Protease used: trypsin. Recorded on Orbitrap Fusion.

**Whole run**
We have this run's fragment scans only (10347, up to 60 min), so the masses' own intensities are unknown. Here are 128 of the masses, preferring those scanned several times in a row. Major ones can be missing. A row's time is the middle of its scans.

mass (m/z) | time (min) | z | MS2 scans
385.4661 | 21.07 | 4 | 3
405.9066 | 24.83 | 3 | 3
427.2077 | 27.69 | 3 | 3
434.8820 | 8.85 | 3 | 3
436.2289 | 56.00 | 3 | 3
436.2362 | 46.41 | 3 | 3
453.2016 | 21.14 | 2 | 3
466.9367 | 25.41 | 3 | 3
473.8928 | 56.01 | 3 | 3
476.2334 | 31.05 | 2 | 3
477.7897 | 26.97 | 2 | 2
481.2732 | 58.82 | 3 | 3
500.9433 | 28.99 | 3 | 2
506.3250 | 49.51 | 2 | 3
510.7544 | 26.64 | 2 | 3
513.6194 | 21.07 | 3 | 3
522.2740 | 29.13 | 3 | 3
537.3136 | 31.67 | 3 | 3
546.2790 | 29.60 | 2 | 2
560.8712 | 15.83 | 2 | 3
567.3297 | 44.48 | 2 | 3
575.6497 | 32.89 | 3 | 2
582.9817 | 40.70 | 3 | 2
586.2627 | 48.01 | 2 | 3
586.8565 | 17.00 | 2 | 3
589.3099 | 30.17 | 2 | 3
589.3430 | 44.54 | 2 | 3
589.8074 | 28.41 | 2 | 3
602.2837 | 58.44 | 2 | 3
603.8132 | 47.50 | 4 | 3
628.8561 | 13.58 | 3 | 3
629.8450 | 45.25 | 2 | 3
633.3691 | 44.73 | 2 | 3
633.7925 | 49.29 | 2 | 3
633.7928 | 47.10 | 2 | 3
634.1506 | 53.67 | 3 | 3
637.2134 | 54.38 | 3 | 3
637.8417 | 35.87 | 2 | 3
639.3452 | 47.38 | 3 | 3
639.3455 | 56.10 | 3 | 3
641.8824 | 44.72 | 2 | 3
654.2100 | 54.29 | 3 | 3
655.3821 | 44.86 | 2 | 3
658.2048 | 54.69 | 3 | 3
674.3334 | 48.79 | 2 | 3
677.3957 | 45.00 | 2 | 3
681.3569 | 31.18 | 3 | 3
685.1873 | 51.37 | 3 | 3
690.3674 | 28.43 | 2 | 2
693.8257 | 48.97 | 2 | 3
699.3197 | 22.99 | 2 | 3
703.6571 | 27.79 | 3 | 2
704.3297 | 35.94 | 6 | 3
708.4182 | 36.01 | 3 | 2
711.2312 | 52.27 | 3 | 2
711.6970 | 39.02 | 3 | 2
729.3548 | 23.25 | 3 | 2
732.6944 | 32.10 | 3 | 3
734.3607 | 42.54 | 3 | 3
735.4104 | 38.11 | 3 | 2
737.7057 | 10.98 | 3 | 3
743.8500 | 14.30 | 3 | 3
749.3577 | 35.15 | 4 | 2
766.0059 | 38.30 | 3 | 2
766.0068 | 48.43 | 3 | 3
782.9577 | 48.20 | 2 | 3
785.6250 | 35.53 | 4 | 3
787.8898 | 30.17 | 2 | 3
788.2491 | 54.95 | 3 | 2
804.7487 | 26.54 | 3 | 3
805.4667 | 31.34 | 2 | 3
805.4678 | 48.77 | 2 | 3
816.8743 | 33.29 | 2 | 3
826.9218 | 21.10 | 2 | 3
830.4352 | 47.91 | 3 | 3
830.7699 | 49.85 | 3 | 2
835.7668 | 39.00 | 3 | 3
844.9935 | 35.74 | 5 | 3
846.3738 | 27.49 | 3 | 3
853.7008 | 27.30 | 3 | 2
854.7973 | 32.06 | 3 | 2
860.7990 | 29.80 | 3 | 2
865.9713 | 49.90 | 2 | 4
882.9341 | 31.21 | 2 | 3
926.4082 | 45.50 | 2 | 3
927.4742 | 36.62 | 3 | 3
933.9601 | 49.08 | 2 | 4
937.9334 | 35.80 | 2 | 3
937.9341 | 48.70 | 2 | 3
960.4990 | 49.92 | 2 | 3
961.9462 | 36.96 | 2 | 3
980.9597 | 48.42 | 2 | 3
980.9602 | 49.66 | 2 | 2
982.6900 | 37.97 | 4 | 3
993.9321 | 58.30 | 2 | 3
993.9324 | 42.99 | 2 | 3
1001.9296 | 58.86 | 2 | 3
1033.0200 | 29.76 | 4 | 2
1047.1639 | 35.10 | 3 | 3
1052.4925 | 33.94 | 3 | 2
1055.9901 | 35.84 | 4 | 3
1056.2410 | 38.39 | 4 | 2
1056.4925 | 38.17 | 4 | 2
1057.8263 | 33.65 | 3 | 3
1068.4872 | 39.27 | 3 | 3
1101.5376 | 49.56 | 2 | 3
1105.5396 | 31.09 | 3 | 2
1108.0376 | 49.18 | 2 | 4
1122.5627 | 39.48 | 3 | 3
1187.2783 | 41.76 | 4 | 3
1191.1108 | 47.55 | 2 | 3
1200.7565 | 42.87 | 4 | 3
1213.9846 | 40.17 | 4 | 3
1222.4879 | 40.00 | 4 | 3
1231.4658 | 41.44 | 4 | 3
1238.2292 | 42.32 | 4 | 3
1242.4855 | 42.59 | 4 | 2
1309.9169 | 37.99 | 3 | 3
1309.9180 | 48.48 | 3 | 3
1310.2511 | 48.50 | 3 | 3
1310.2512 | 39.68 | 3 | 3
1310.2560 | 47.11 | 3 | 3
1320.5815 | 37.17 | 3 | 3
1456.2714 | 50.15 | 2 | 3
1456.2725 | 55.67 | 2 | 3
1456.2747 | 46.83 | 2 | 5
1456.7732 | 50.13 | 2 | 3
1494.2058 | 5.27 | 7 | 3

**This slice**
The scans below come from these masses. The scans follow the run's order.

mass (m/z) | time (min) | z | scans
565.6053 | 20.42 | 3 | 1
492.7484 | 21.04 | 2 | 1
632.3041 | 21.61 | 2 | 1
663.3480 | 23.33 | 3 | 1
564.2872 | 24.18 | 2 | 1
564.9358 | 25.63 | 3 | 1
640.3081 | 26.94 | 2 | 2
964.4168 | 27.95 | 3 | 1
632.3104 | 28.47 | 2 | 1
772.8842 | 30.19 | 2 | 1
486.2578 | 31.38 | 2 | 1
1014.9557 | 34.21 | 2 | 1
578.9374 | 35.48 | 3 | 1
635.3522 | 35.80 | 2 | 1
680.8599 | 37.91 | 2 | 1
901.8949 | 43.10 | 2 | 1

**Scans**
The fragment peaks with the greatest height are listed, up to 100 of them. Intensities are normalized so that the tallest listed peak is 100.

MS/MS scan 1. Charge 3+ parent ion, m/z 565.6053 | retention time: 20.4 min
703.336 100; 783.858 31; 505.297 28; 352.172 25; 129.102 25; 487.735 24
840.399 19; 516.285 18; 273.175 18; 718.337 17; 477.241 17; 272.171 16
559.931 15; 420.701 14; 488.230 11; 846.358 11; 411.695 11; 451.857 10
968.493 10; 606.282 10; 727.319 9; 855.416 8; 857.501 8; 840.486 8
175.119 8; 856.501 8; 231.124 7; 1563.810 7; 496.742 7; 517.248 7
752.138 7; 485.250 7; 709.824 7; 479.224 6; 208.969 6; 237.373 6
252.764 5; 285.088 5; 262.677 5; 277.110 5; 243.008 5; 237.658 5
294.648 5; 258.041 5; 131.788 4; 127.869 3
Fragment annotation: y_1 +R (175.119), y_4 +TNS (477.241), y_5 +E (606.282), y_6 +P (703.336), y_6++ (352.172), y_7 +H (840.399), y_7++ (420.701), y_8 +K (968.493), y_12++ (718.337), y_12+++ (479.224), y_13++ +M (783.858), b_6 (727.319), b_7 +K (855.416), b_8++ +H (496.742), y_7-H2O++ (411.695), y_12-NH3++ (709.824), b_8-H2O++ (487.735), b_8-NH3++ (488.230), precursor-NH3+++ (559.931)
Putative IDs:
1. KMNSHEKHPETNSR (confidence 0.99)

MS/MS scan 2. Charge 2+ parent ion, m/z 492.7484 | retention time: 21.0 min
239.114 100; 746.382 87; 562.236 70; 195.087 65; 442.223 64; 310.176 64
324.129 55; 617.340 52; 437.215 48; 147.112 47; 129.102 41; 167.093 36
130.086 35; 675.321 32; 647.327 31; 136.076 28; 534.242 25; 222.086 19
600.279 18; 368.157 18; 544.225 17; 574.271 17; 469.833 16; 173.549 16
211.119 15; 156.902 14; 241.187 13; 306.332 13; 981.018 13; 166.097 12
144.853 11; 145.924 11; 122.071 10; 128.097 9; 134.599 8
Fragment annotation: y_1 +K (147.112), y_2 +Y (310.176), y_5 +GHL (617.340), y_6 +E (746.382), y_7++ +H (442.223), b_2 +TH (239.114), b_3 +E (368.157), b_5 +GH (562.236), b_6 +L (675.321), y_1-H2O (129.102), y_1-NH3 (130.086), b_5-H2O (544.225), a_2 (211.119), a_5 (534.242), a_6 (647.327), internal-GH-CO (167.093), internal-GH (195.087), internal-HEG (324.129), internal-EGHL (437.215), Y immonium (136.076)
Putative IDs:
1. THEGHLYK (confidence 0.99)

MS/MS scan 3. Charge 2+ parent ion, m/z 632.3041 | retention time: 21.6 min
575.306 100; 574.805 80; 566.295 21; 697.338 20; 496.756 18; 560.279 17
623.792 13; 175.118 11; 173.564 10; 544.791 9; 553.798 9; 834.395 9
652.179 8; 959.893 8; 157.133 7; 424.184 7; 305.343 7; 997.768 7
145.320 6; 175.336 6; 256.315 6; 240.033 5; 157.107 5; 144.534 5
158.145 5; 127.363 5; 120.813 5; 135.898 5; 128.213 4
Fragment annotation: y_1 +R (175.118), y_5 (560.279), y_6 +H (697.338), y_7 +H (834.395), y_1-H2O (157.107), a_2 (157.133), precursor-NH3++ (623.792)
Putative IDs:
1. AIMNHHANAER (confidence 0.90)

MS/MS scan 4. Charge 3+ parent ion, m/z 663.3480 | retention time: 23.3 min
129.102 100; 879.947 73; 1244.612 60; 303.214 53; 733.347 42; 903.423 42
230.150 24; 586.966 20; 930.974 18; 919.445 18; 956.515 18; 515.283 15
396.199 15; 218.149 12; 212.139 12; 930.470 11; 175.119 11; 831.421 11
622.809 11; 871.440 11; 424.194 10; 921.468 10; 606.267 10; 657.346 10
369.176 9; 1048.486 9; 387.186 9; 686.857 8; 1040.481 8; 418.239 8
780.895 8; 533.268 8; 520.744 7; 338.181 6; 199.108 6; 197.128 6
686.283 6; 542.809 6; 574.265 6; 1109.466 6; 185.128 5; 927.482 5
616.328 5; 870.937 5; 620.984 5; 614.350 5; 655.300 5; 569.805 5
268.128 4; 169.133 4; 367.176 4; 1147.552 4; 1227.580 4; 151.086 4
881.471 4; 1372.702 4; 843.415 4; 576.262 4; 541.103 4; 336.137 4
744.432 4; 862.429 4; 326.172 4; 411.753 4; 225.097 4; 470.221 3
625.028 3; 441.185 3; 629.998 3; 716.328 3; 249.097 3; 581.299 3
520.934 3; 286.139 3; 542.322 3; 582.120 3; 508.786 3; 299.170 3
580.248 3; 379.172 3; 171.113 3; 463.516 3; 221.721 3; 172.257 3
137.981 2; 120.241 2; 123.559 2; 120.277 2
Fragment annotation: y_1 +R (175.119), y_2 +K (303.214), y_3 +D (418.239), y_4 +D (533.268), y_6 +AE (733.347), y_6++ (367.176), y_8 +SV (919.445), y_9 +E (1048.486), y_10 +V (1147.552), y_11 +P (1244.612), y_11++ (622.809), y_12 +K (1372.702), y_12++ (686.857), y_14++ +ST (780.895), y_15++ +T (831.421), y_16++ +P (879.947), y_16+++ (586.966), y_17++ +T (930.470), b_2 +KT (230.150), b_5 +PTS (515.283), b_6 +T (616.328), b_7 +K (744.432), b_16++ (843.415), y_6-NH3 (716.328), y_11-NH3 (1227.580), y_16-H2O++ (870.937), y_16-NH3++ (871.440), y_17-H2O++ (921.468), b_2-H2O (212.139), b_11-H2O++ (569.805), precursor-H2O+++ (657.346), internal-PV-CO (169.133), internal-VA (171.113), internal-PV (197.128), internal-TP (199.108), internal-PTS-H2O (268.128), internal-PTS (286.139), internal-PVE (326.172), internal-TPTS (387.186), y_17++ isotope (930.974)
Putative IDs:
1. KTPTSTKPVESVAEDDKR (confidence 0.99)

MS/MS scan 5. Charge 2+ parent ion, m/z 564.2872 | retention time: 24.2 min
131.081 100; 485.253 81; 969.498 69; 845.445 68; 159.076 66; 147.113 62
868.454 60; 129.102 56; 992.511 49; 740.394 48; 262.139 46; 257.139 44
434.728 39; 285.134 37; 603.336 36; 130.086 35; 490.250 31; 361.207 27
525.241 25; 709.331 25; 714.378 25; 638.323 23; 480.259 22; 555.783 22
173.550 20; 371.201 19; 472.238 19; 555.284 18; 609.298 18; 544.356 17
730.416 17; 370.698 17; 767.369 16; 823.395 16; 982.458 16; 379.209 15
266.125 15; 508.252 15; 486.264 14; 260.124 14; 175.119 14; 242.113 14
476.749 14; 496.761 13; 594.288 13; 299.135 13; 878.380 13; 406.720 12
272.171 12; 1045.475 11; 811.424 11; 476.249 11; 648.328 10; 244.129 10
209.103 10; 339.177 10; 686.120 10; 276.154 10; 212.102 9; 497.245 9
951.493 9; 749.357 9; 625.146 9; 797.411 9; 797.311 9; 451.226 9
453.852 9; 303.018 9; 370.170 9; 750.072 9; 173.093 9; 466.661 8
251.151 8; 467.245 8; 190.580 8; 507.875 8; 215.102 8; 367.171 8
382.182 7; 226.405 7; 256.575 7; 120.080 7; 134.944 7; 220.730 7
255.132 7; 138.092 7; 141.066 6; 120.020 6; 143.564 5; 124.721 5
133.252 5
Fragment annotation: y_1 +K (147.113), y_2 +D (262.139), y_3 +V (361.207), y_4 +E (490.250), y_5 +I (603.336), y_6 +H (740.394), y_6++ (370.698), y_7 +A (811.424), y_8 +G (868.454), y_8++ (434.728), y_9 +T (969.498), y_9++ (485.253), b_2 +SA (159.076), b_3 +T (260.124), b_6 +GAH (525.241), b_7 +I (638.323), b_8 +E (767.369), y_1-H2O (129.102), y_1-NH3 (130.086), y_2-H2O (244.129), y_4-H2O (472.238), y_9-H2O (951.493), y_9-H2O++ (476.249), b_2-H2O (141.066), b_3-H2O (242.113), b_4-H2O (299.135), b_5-H2O (370.170), b_8-H2O (749.357), a_2 (131.081), a_6 (497.245), precursor-H2O++ (555.284), internal-AT (173.093), internal-AH (209.103), internal-VD (215.102), internal-HI (251.151), internal-GAH (266.125), internal-TGAH (367.171), internal-GAHI (379.209), precursor-H2O++ isotope (555.783)
Putative IDs:
1. SATGAHIEVDK (confidence 0.99)

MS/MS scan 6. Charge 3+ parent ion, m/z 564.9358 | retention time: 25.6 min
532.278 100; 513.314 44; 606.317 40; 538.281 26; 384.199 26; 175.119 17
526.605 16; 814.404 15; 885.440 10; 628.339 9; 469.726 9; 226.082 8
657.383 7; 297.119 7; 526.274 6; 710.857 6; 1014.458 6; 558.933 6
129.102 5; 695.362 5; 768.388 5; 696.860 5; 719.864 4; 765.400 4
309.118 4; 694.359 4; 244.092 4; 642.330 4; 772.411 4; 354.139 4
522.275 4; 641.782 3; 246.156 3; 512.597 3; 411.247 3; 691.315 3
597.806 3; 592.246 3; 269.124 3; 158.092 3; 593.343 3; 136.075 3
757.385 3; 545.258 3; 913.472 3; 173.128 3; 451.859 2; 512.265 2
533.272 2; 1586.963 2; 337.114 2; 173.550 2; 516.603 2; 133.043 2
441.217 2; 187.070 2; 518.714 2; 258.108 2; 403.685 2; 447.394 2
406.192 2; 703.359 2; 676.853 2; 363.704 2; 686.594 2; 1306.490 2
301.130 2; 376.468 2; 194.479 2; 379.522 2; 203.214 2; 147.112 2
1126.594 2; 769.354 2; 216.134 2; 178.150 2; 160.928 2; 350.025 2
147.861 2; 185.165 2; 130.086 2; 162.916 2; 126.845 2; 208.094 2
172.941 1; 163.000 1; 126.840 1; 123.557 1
Fragment annotation: y_1 +R (175.119), y_3 +VH (411.247), y_5 +FV (657.383), y_6 +D (772.411), y_8++ +RD (522.275), y_10++ +PA (606.317), b_3++ +RSA (158.092), b_7++ (403.685), b_9++ +DD (518.714), b_10++ +F (592.246), b_11++ +V (641.782), b_12++ +V (691.315), y_10-NH3++ (597.806), y_13-H3PO4++ (719.864), b_4-H3PO4 (384.199), b_9-H3PO4++ (469.726), b_12-H3PO4++ (642.330), b_13-H3PO4++ (710.857), precursor-H3PO4+++ (532.278), precursor-H2O+++ (558.933)
Putative IDs:
1. RSAS[+79.9663]PARDDFVVHR (confidence 0.70)
2. RS[+79.9663]ASPARDDFVVHR (confidence 0.25)

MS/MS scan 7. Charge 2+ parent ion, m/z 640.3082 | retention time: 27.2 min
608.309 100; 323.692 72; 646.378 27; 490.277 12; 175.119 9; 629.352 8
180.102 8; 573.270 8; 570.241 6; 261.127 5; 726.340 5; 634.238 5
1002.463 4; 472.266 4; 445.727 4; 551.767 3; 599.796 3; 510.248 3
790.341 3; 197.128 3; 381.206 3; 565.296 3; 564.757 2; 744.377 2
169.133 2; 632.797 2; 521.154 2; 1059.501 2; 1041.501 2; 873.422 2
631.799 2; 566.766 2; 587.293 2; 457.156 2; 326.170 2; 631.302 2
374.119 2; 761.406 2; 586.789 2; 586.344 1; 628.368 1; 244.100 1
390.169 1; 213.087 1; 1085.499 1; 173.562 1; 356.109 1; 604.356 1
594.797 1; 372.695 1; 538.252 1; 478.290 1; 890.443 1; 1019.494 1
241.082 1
Fragment annotation: y_1 +R (175.119), y_3 +FR (478.290), y_5 +PA (646.378), y_5++ (323.692), y_6 +D (761.406), y_6++ (381.206), y_7 +E (890.443), y_7++ (445.727), y_8 +E (1019.494), y_8++ (510.248), b_2 +LM[+15.9949] (261.127), b_3 +E (390.169), b_5 +ED (634.238), y_5-NH3 (629.352), y_6-NH3 (744.377), y_6-NH3++ (372.695), y_7-NH3 (873.422), y_8-NH3 (1002.463), b_2-CH4SO (197.128), b_3-CH4SO (326.170), b_5-CH4SO (570.241), b_9-CH4SO (1041.501), precursor-CH4SO++ (608.309), precursor-H2O++ (631.302), precursor-NH3++ (631.799), internal-DP (213.087), internal-EED-H2O (356.109), internal-EED (374.119), internal-PAFR (472.266), internal-M[+15.9949]EED (521.154)
Putative IDs:
1. LM[+15.9949]EEDPAFRR (confidence 0.99)

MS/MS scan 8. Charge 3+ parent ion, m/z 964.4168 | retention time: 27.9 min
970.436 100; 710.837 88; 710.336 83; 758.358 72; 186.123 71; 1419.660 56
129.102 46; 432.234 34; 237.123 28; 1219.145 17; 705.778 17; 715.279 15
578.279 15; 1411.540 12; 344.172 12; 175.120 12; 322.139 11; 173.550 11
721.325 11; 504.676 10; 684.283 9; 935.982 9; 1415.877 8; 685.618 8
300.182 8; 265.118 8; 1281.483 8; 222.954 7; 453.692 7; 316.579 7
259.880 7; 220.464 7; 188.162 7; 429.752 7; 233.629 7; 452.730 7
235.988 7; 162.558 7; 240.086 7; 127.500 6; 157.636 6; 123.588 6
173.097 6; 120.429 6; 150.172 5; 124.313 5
Fragment annotation: no assignments
Putative IDs: no peptide assigned

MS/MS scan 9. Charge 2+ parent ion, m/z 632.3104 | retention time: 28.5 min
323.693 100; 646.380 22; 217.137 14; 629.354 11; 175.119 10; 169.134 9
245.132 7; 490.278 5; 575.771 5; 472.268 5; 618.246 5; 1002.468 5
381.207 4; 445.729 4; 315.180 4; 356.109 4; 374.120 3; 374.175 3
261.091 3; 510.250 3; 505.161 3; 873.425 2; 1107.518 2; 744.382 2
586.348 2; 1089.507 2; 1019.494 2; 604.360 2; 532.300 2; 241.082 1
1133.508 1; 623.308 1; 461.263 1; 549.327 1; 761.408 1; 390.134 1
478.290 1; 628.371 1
Compared with scan 7, this peptide measures about 16.00 Da lighter. Shared peaks include scan 7's y_3, y_5, y_5++, y_6, y_6++, y_7++, y_8 and y_8++. Moved by the same mass: scan 7's b_2 to 245.132, b_3 to 374.175, b_5 to 618.246.
Fragment annotation: y_1 +R (175.119), y_3 +FR (478.290), y_4 +A (549.327), y_5 +P (646.380), y_5++ (323.693), y_6 +D (761.408), y_6++ (381.207), y_7++ +E (445.729), y_8 +E (1019.494), y_8++ (510.250), y_9++ +M (575.771), b_2 +LM (245.132), b_3 +E (374.175), b_5 +ED (618.246), b_9 (1089.507), y_3-NH3 (461.263), y_4-NH3 (532.300), y_5-NH3 (629.354), y_5-NH3++ (315.180), y_6-NH3 (744.382), y_7-NH3 (873.425), y_8-NH3 (1002.468), y_9-NH3 (1133.508), a_2 (217.137), precursor-H2O++ (623.308), internal-ME (261.091), internal-EED-H2O (356.109), internal-EED (374.120), internal-MEE (390.134), internal-PAFR (472.268), internal-MEED (505.161)
Putative IDs:
1. LMEEDPAFRR (confidence 0.99)

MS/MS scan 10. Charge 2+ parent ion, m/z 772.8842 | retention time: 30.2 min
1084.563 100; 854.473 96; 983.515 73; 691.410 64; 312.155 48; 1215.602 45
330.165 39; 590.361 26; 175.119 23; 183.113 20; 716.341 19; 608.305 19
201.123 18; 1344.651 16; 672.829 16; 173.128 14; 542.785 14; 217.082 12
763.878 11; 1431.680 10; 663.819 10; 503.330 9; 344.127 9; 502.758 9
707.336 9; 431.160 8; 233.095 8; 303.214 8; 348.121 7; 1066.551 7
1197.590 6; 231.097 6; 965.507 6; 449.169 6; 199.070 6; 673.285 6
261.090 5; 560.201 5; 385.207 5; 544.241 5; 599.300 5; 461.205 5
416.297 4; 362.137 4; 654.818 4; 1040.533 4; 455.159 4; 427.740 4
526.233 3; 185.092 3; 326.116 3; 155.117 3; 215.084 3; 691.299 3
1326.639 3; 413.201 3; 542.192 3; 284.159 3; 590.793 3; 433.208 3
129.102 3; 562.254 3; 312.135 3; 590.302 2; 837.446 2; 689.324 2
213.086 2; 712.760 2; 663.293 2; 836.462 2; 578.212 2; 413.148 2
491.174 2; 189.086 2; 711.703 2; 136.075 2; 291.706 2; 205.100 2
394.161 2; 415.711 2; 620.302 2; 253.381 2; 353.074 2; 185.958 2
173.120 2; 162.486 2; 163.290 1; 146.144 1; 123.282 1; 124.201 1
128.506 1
Fragment annotation: y_1 +R (175.119), y_2 +K (303.214), y_3 +L (416.297), y_4 +S (503.330), y_5 +S (590.361), y_6 +T (691.410), y_7 +Y (854.473), y_7++ (427.740), y_8 +E (983.515), y_9 +T (1084.563), y_9++ (542.785), y_10 +M (1215.602), y_10++ (608.305), y_11 +E (1344.651), y_11++ (672.829), y_12 +S (1431.680), y_12++ (716.341), b_2 +LS (201.123), b_3 +E (330.165), b_4 +M (461.205), b_5 +T (562.254), b_6 +E (691.299), y_7-H2O (836.462), y_7-NH3 (837.446), y_8-H2O (965.507), y_9-H2O (1066.551), y_10-H2O (1197.590), y_10-H2O++ (599.300), y_11-H2O (1326.639), y_11-H2O++ (663.819), y_12-H2O++ (707.336), b_2-H2O (183.113), b_3-H2O (312.155), b_5-H2O (544.241), b_6-H2O (673.285), a_2 (173.128), a_4 (433.208), precursor-H2O++ (763.878), internal-TS (189.086), internal-SE-H2O (199.070), internal-MT-CO (205.100), internal-TE-H2O (213.086), internal-MT-H2O (215.084), internal-SE (217.082), internal-TE (231.097), internal-MT (233.095), internal-EM (261.090), internal-EMT-H2O (344.127), internal-SEM (348.121), internal-EMT (362.137), internal-TEY (394.161), internal-SEMT (449.169), Y immonium (136.075)
Putative IDs:
1. LSEMTEYTSSLKR (confidence 0.99)

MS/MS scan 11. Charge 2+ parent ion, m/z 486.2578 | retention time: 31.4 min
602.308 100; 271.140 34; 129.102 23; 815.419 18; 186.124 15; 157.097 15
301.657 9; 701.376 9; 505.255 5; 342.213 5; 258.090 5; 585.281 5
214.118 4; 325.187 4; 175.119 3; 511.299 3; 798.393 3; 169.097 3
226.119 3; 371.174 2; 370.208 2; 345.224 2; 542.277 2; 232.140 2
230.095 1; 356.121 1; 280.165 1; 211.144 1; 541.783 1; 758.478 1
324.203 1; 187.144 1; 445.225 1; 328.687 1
Fragment annotation: y_1 +R (175.119), y_2 +G (232.140), y_3 +L (345.224), y_4 +C[+57.0215] (505.255), y_5 +P (602.308), y_5++ (301.657), y_6 +V (701.376), y_7 +N (815.419), b_2 +GV (157.097), b_3 +N (271.140), b_4 +V (370.208), y_5-NH3 (585.281), y_7-NH3 (798.393), a_2 (129.102), a_4 (342.213), internal-VN-CO (186.124), internal-VN (214.118), internal-PC[+57.0215]-CO (230.095), internal-PC[+57.0215] (258.090), internal-PC[+57.0215]L (371.174)
Putative IDs:
1. GVNVPC[+57.0215]LGR (confidence 0.99)

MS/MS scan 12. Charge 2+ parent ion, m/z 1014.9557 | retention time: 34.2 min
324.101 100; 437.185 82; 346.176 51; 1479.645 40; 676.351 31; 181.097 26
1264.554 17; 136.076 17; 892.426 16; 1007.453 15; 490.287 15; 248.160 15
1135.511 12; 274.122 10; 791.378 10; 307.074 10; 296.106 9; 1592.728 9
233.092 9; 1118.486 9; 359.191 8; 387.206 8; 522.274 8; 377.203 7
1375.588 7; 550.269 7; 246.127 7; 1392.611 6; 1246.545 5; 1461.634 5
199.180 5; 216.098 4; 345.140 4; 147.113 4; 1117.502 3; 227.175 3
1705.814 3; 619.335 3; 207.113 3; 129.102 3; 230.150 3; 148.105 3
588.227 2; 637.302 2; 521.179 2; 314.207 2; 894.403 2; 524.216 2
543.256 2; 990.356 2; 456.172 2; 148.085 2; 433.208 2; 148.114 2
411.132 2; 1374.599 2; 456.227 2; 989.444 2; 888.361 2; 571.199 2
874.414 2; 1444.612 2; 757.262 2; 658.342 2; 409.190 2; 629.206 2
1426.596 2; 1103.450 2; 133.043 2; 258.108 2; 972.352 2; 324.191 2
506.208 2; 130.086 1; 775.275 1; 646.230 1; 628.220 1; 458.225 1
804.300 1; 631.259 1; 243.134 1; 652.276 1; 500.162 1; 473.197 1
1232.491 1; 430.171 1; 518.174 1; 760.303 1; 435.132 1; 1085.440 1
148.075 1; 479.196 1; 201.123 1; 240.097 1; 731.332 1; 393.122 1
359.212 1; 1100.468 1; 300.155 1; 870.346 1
Fragment annotation: y_1 +K (147.113), y_2 +T (248.160), y_3 +E (377.203), y_4 +L (490.287), y_5 +E (619.335), y_6 +G (676.351), y_7 +D (791.378), y_8 +T (892.426), y_9 +D (1007.453), y_10 +Q (1135.511), y_11 +E (1264.554), y_12 +Q (1392.611), y_13 +S (1479.645), y_14 +I (1592.728), y_15 +L (1705.814), b_2 +YC[+57.0215] (324.101), b_3 +L (437.185), b_4 +I (550.269), b_5 +S (637.302), b_7 +QE (894.403), y_1-H2O (129.102), y_1-NH3 (130.086), y_2-H2O (230.150), y_3-H2O (359.191), y_6-H2O (658.342), y_8-H2O (874.414), y_9-H2O (989.444), y_10-H2O (1117.502), y_10-NH3 (1118.486), y_11-H2O (1246.545), y_12-H2O (1374.599), y_12-NH3 (1375.588), y_13-H2O (1461.634), a_2 (296.106), a_3 (409.190), a_4 (522.274), internal-LI-CO (199.180), internal-IS (201.123), internal-SQ (216.098), internal-LI (227.175), internal-QE-H2O (240.097), internal-EL (243.134), internal-C[+57.0215]L-CO (246.127), internal-QE (258.108), internal-C[+57.0215]L (274.122), internal-GEL (300.155), internal-LIS (314.207), internal-SQE (345.140), internal-C[+57.0215]LI (387.206), internal-ISQE (458.225), internal-SQEQ (473.197), C(cam) immonium (133.043), Y immonium (136.076)
Putative IDs:
1. YC[+57.0215]LISQEQDTDGELETK (confidence 0.99)

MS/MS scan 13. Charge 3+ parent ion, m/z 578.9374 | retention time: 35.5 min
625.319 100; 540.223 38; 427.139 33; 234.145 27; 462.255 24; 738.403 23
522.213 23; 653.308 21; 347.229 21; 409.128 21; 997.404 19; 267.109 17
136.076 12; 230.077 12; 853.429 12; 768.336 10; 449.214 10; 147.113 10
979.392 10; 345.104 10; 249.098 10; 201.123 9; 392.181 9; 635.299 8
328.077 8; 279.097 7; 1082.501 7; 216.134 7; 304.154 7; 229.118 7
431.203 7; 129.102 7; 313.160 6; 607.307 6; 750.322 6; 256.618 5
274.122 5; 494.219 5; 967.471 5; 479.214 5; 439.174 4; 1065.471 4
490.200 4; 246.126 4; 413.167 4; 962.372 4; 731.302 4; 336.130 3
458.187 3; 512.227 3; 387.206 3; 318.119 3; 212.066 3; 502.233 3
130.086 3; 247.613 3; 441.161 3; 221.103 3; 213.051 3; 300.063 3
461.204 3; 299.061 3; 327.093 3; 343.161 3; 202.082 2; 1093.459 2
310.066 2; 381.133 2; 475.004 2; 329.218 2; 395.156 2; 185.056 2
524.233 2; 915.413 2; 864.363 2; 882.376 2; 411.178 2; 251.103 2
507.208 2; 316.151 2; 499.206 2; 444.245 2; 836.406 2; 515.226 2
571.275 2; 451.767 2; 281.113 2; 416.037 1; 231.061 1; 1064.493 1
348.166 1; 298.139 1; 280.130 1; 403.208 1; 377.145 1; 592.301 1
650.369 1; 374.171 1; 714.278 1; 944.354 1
Fragment annotation: y_1 +K (147.113), y_2 +S (234.145), y_3 +L (347.229), y_4 +D (462.255), y_5 +Y (625.319), y_5++ (313.160), y_6 +I (738.403), y_7 +D (853.429), y_8 +N (967.471), y_9 +D (1082.501), b_2 +EH (267.109), b_3 +C[+57.0215] (427.139), b_4 +L (540.223), b_5 +I (653.308), b_6 +D (768.336), b_7 +N (882.376), b_8 +D (997.404), b_8++ (499.206), y_1-H2O (129.102), y_1-NH3 (130.086), y_2-H2O (216.134), y_3-H2O (329.218), y_4-H2O (444.245), y_5-H2O (607.307), y_5-H2O++ (304.154), y_7-NH3 (836.406), y_9-H2O (1064.493), y_9-NH3 (1065.471), b_2-H2O (249.098), b_3-H2O (409.128), b_4-H2O (522.213), b_5-H2O (635.299), b_6-H2O (750.322), b_7-H2O (864.363), b_8-H2O (979.392), b_8-H2O++ (490.200), b_9-NH3 (1093.459), a_4 (512.227), internal-LS (201.123), internal-DN-CO (202.082), internal-ID (229.118), internal-DN (230.077), internal-C[+57.0215]L-CO (246.126), internal-YD-CO (251.103), internal-C[+57.0215]L (274.122), internal-YD (279.097), internal-DLS-H2O (298.139), internal-DLS (316.151), internal-IDN (343.161), internal-DND (345.104), internal-C[+57.0215]LI (387.206), internal-DIY (392.181), internal-HC[+57.0215]L (411.178), internal-IDND (458.187), internal-YDLS (479.214), internal-C[+57.0215]LID (502.233), internal-DIYD (507.208), Y immonium (136.076)
Putative IDs:
1. EHC[+57.0215]LIDNDIYDLSK (confidence 0.99)

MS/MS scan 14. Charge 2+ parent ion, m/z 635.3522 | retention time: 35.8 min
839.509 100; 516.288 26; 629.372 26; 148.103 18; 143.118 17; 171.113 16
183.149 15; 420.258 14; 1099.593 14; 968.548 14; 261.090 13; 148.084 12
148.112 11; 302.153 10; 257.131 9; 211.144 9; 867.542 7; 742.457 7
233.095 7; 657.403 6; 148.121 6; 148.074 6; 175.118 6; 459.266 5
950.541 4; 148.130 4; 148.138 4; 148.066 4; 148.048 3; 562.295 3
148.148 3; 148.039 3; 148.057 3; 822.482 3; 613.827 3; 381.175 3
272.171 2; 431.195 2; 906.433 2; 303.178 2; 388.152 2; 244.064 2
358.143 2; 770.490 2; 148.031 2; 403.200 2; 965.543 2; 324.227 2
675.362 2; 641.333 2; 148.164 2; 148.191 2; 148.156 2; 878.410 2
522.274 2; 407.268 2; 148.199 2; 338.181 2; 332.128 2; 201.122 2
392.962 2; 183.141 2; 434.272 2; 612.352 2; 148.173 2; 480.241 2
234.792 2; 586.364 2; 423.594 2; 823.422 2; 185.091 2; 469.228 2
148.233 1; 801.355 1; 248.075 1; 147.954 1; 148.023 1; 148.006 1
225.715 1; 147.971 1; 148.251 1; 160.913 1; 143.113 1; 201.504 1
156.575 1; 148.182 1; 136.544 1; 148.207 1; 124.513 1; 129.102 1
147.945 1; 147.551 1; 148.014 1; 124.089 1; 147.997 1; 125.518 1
Fragment annotation: no assignments
Putative IDs: no peptide assigned

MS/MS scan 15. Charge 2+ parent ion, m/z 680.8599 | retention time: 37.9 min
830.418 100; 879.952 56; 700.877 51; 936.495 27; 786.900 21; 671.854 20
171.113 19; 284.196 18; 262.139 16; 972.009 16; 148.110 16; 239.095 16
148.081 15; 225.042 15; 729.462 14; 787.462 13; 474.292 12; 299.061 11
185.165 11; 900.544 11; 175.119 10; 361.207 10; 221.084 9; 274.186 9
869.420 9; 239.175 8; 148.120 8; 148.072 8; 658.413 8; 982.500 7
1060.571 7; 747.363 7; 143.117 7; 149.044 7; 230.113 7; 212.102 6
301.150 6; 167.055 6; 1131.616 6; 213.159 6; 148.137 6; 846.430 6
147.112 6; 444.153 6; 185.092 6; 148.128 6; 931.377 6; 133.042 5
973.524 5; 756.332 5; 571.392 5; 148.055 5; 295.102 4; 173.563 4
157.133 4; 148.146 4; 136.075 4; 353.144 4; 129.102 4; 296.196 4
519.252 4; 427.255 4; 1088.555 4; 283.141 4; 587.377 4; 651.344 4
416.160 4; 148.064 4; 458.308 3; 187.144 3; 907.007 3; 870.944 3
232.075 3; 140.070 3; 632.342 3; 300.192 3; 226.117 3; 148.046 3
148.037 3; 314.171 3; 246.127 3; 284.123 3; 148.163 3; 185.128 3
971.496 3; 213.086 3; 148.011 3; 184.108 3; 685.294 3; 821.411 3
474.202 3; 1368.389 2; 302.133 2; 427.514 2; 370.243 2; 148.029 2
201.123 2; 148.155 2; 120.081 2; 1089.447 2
Fragment annotation: y_1 +K (147.112), y_2 +D (262.139), y_3 +V (361.207), y_4 +L (474.292), y_5 +I (587.377), y_6 +A (658.413), y_7 +E (787.462), y_8 +L (900.544), y_9 +C[+57.0215] (1060.571), y_10 +A (1131.616), b_2 +QT (230.113), b_3 +A (301.150), y_1-H2O (129.102), b_2-H2O (212.102), b_2-NH3 (213.086), b_3-H2O (283.141), b_3-NH3 (284.123), b_4-NH3 (444.153), b_6-H2O (685.294), b_7-H2O (756.332), b_8-H2O (869.420), b_9-H2O (982.500), precursor-H2O++ (671.854), internal-LEA (314.171), internal-LEAI (427.255), internal-AC[+57.0215]LE (474.202), C(cam) immonium (133.042)
Putative IDs:
1. QTAC[+57.0215]LEAILVDK (confidence 0.99)
Probably co-isolated: VALVSGDVGRDEDSALALVR [z=3] - b_2 (171.113), y_1 (175.119), y_2 (274.186), b_3 (284.196), y_4 (458.308), y_5 (571.392), y_7 (729.462), y_10 (1088.555)

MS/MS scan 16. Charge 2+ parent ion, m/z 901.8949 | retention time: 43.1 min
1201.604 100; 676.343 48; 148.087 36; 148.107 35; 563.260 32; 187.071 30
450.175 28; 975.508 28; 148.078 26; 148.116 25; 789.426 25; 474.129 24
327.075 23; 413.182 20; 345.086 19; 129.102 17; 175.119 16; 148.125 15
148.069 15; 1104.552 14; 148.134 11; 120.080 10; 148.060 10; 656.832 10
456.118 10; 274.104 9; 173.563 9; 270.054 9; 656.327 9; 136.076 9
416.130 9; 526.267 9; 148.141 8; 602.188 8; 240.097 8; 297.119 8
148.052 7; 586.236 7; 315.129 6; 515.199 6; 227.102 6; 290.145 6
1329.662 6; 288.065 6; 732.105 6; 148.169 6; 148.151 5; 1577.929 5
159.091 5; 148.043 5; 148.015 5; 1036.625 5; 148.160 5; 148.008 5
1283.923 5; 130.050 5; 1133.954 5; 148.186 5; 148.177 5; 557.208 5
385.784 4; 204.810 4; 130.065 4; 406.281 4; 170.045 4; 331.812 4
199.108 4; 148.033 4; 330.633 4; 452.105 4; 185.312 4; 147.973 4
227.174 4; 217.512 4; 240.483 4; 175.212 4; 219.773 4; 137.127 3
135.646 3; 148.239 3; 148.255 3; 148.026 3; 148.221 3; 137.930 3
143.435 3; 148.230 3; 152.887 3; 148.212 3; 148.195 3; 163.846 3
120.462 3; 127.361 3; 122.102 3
Fragment annotation: y_1 +R (175.119), y_2 +D (290.145), y_3 +C[+57.0215] (450.175), y_4 +L (563.260), y_5 +L (676.343), y_6 +I (789.426), y_7 +W (975.508), y_8 +E (1104.552), y_9 +P (1201.604), y_10 +Q (1329.662), b_3 +C[+39.9949]GS (288.065), b_4 +G (345.086), b_5 +E (474.129), b_6 +Q (602.188), y_10-H2O++ (656.327), b_3-H2O (270.054), b_4-H2O (327.075), b_5-H2O (456.118), internal-GE (187.071), internal-PE-CO (199.108), internal-PE (227.102), internal-IL (227.174), internal-SGE (274.104), internal-GEQ-H2O (297.119), internal-GEQ (315.129), internal-PEW (413.182), internal-PEWI (526.267), W immonium (159.091), y_10-H2O++ isotope (656.832)
Putative IDs:
1. C[+39.9949]GSGEQPEWILLC[+57.0215]DR (confidence 0.70)

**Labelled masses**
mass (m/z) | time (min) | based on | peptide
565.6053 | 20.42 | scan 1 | KMNSHEKHPETNSR
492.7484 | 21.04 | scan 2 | THEGHLYK
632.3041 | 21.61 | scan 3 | AIMNHHANAER
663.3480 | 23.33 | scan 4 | KTPTSTKPVESVAEDDKR
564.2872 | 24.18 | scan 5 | SATGAHIEVDK
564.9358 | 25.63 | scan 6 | RSAS[+79.9663]PARDDFVVHR (site uncertain)
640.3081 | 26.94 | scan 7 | LM[+15.9949]EEDPAFRR
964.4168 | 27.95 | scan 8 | no label
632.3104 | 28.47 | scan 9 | LMEEDPAFRR
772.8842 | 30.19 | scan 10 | LSEMTEYTSSLKR
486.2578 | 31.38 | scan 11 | GVNVPC[+57.0215]LGR
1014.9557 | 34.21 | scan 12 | YC[+57.0215]LISQEQDTDGELETK
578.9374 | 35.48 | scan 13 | EHC[+57.0215]LIDNDIYDLSK
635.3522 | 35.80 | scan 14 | no label
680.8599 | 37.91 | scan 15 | QTAC[+57.0215]LEAILVDK
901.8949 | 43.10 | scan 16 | C[+39.9949]GSGEQPEWILLC[+57.0215]DR (uncertain)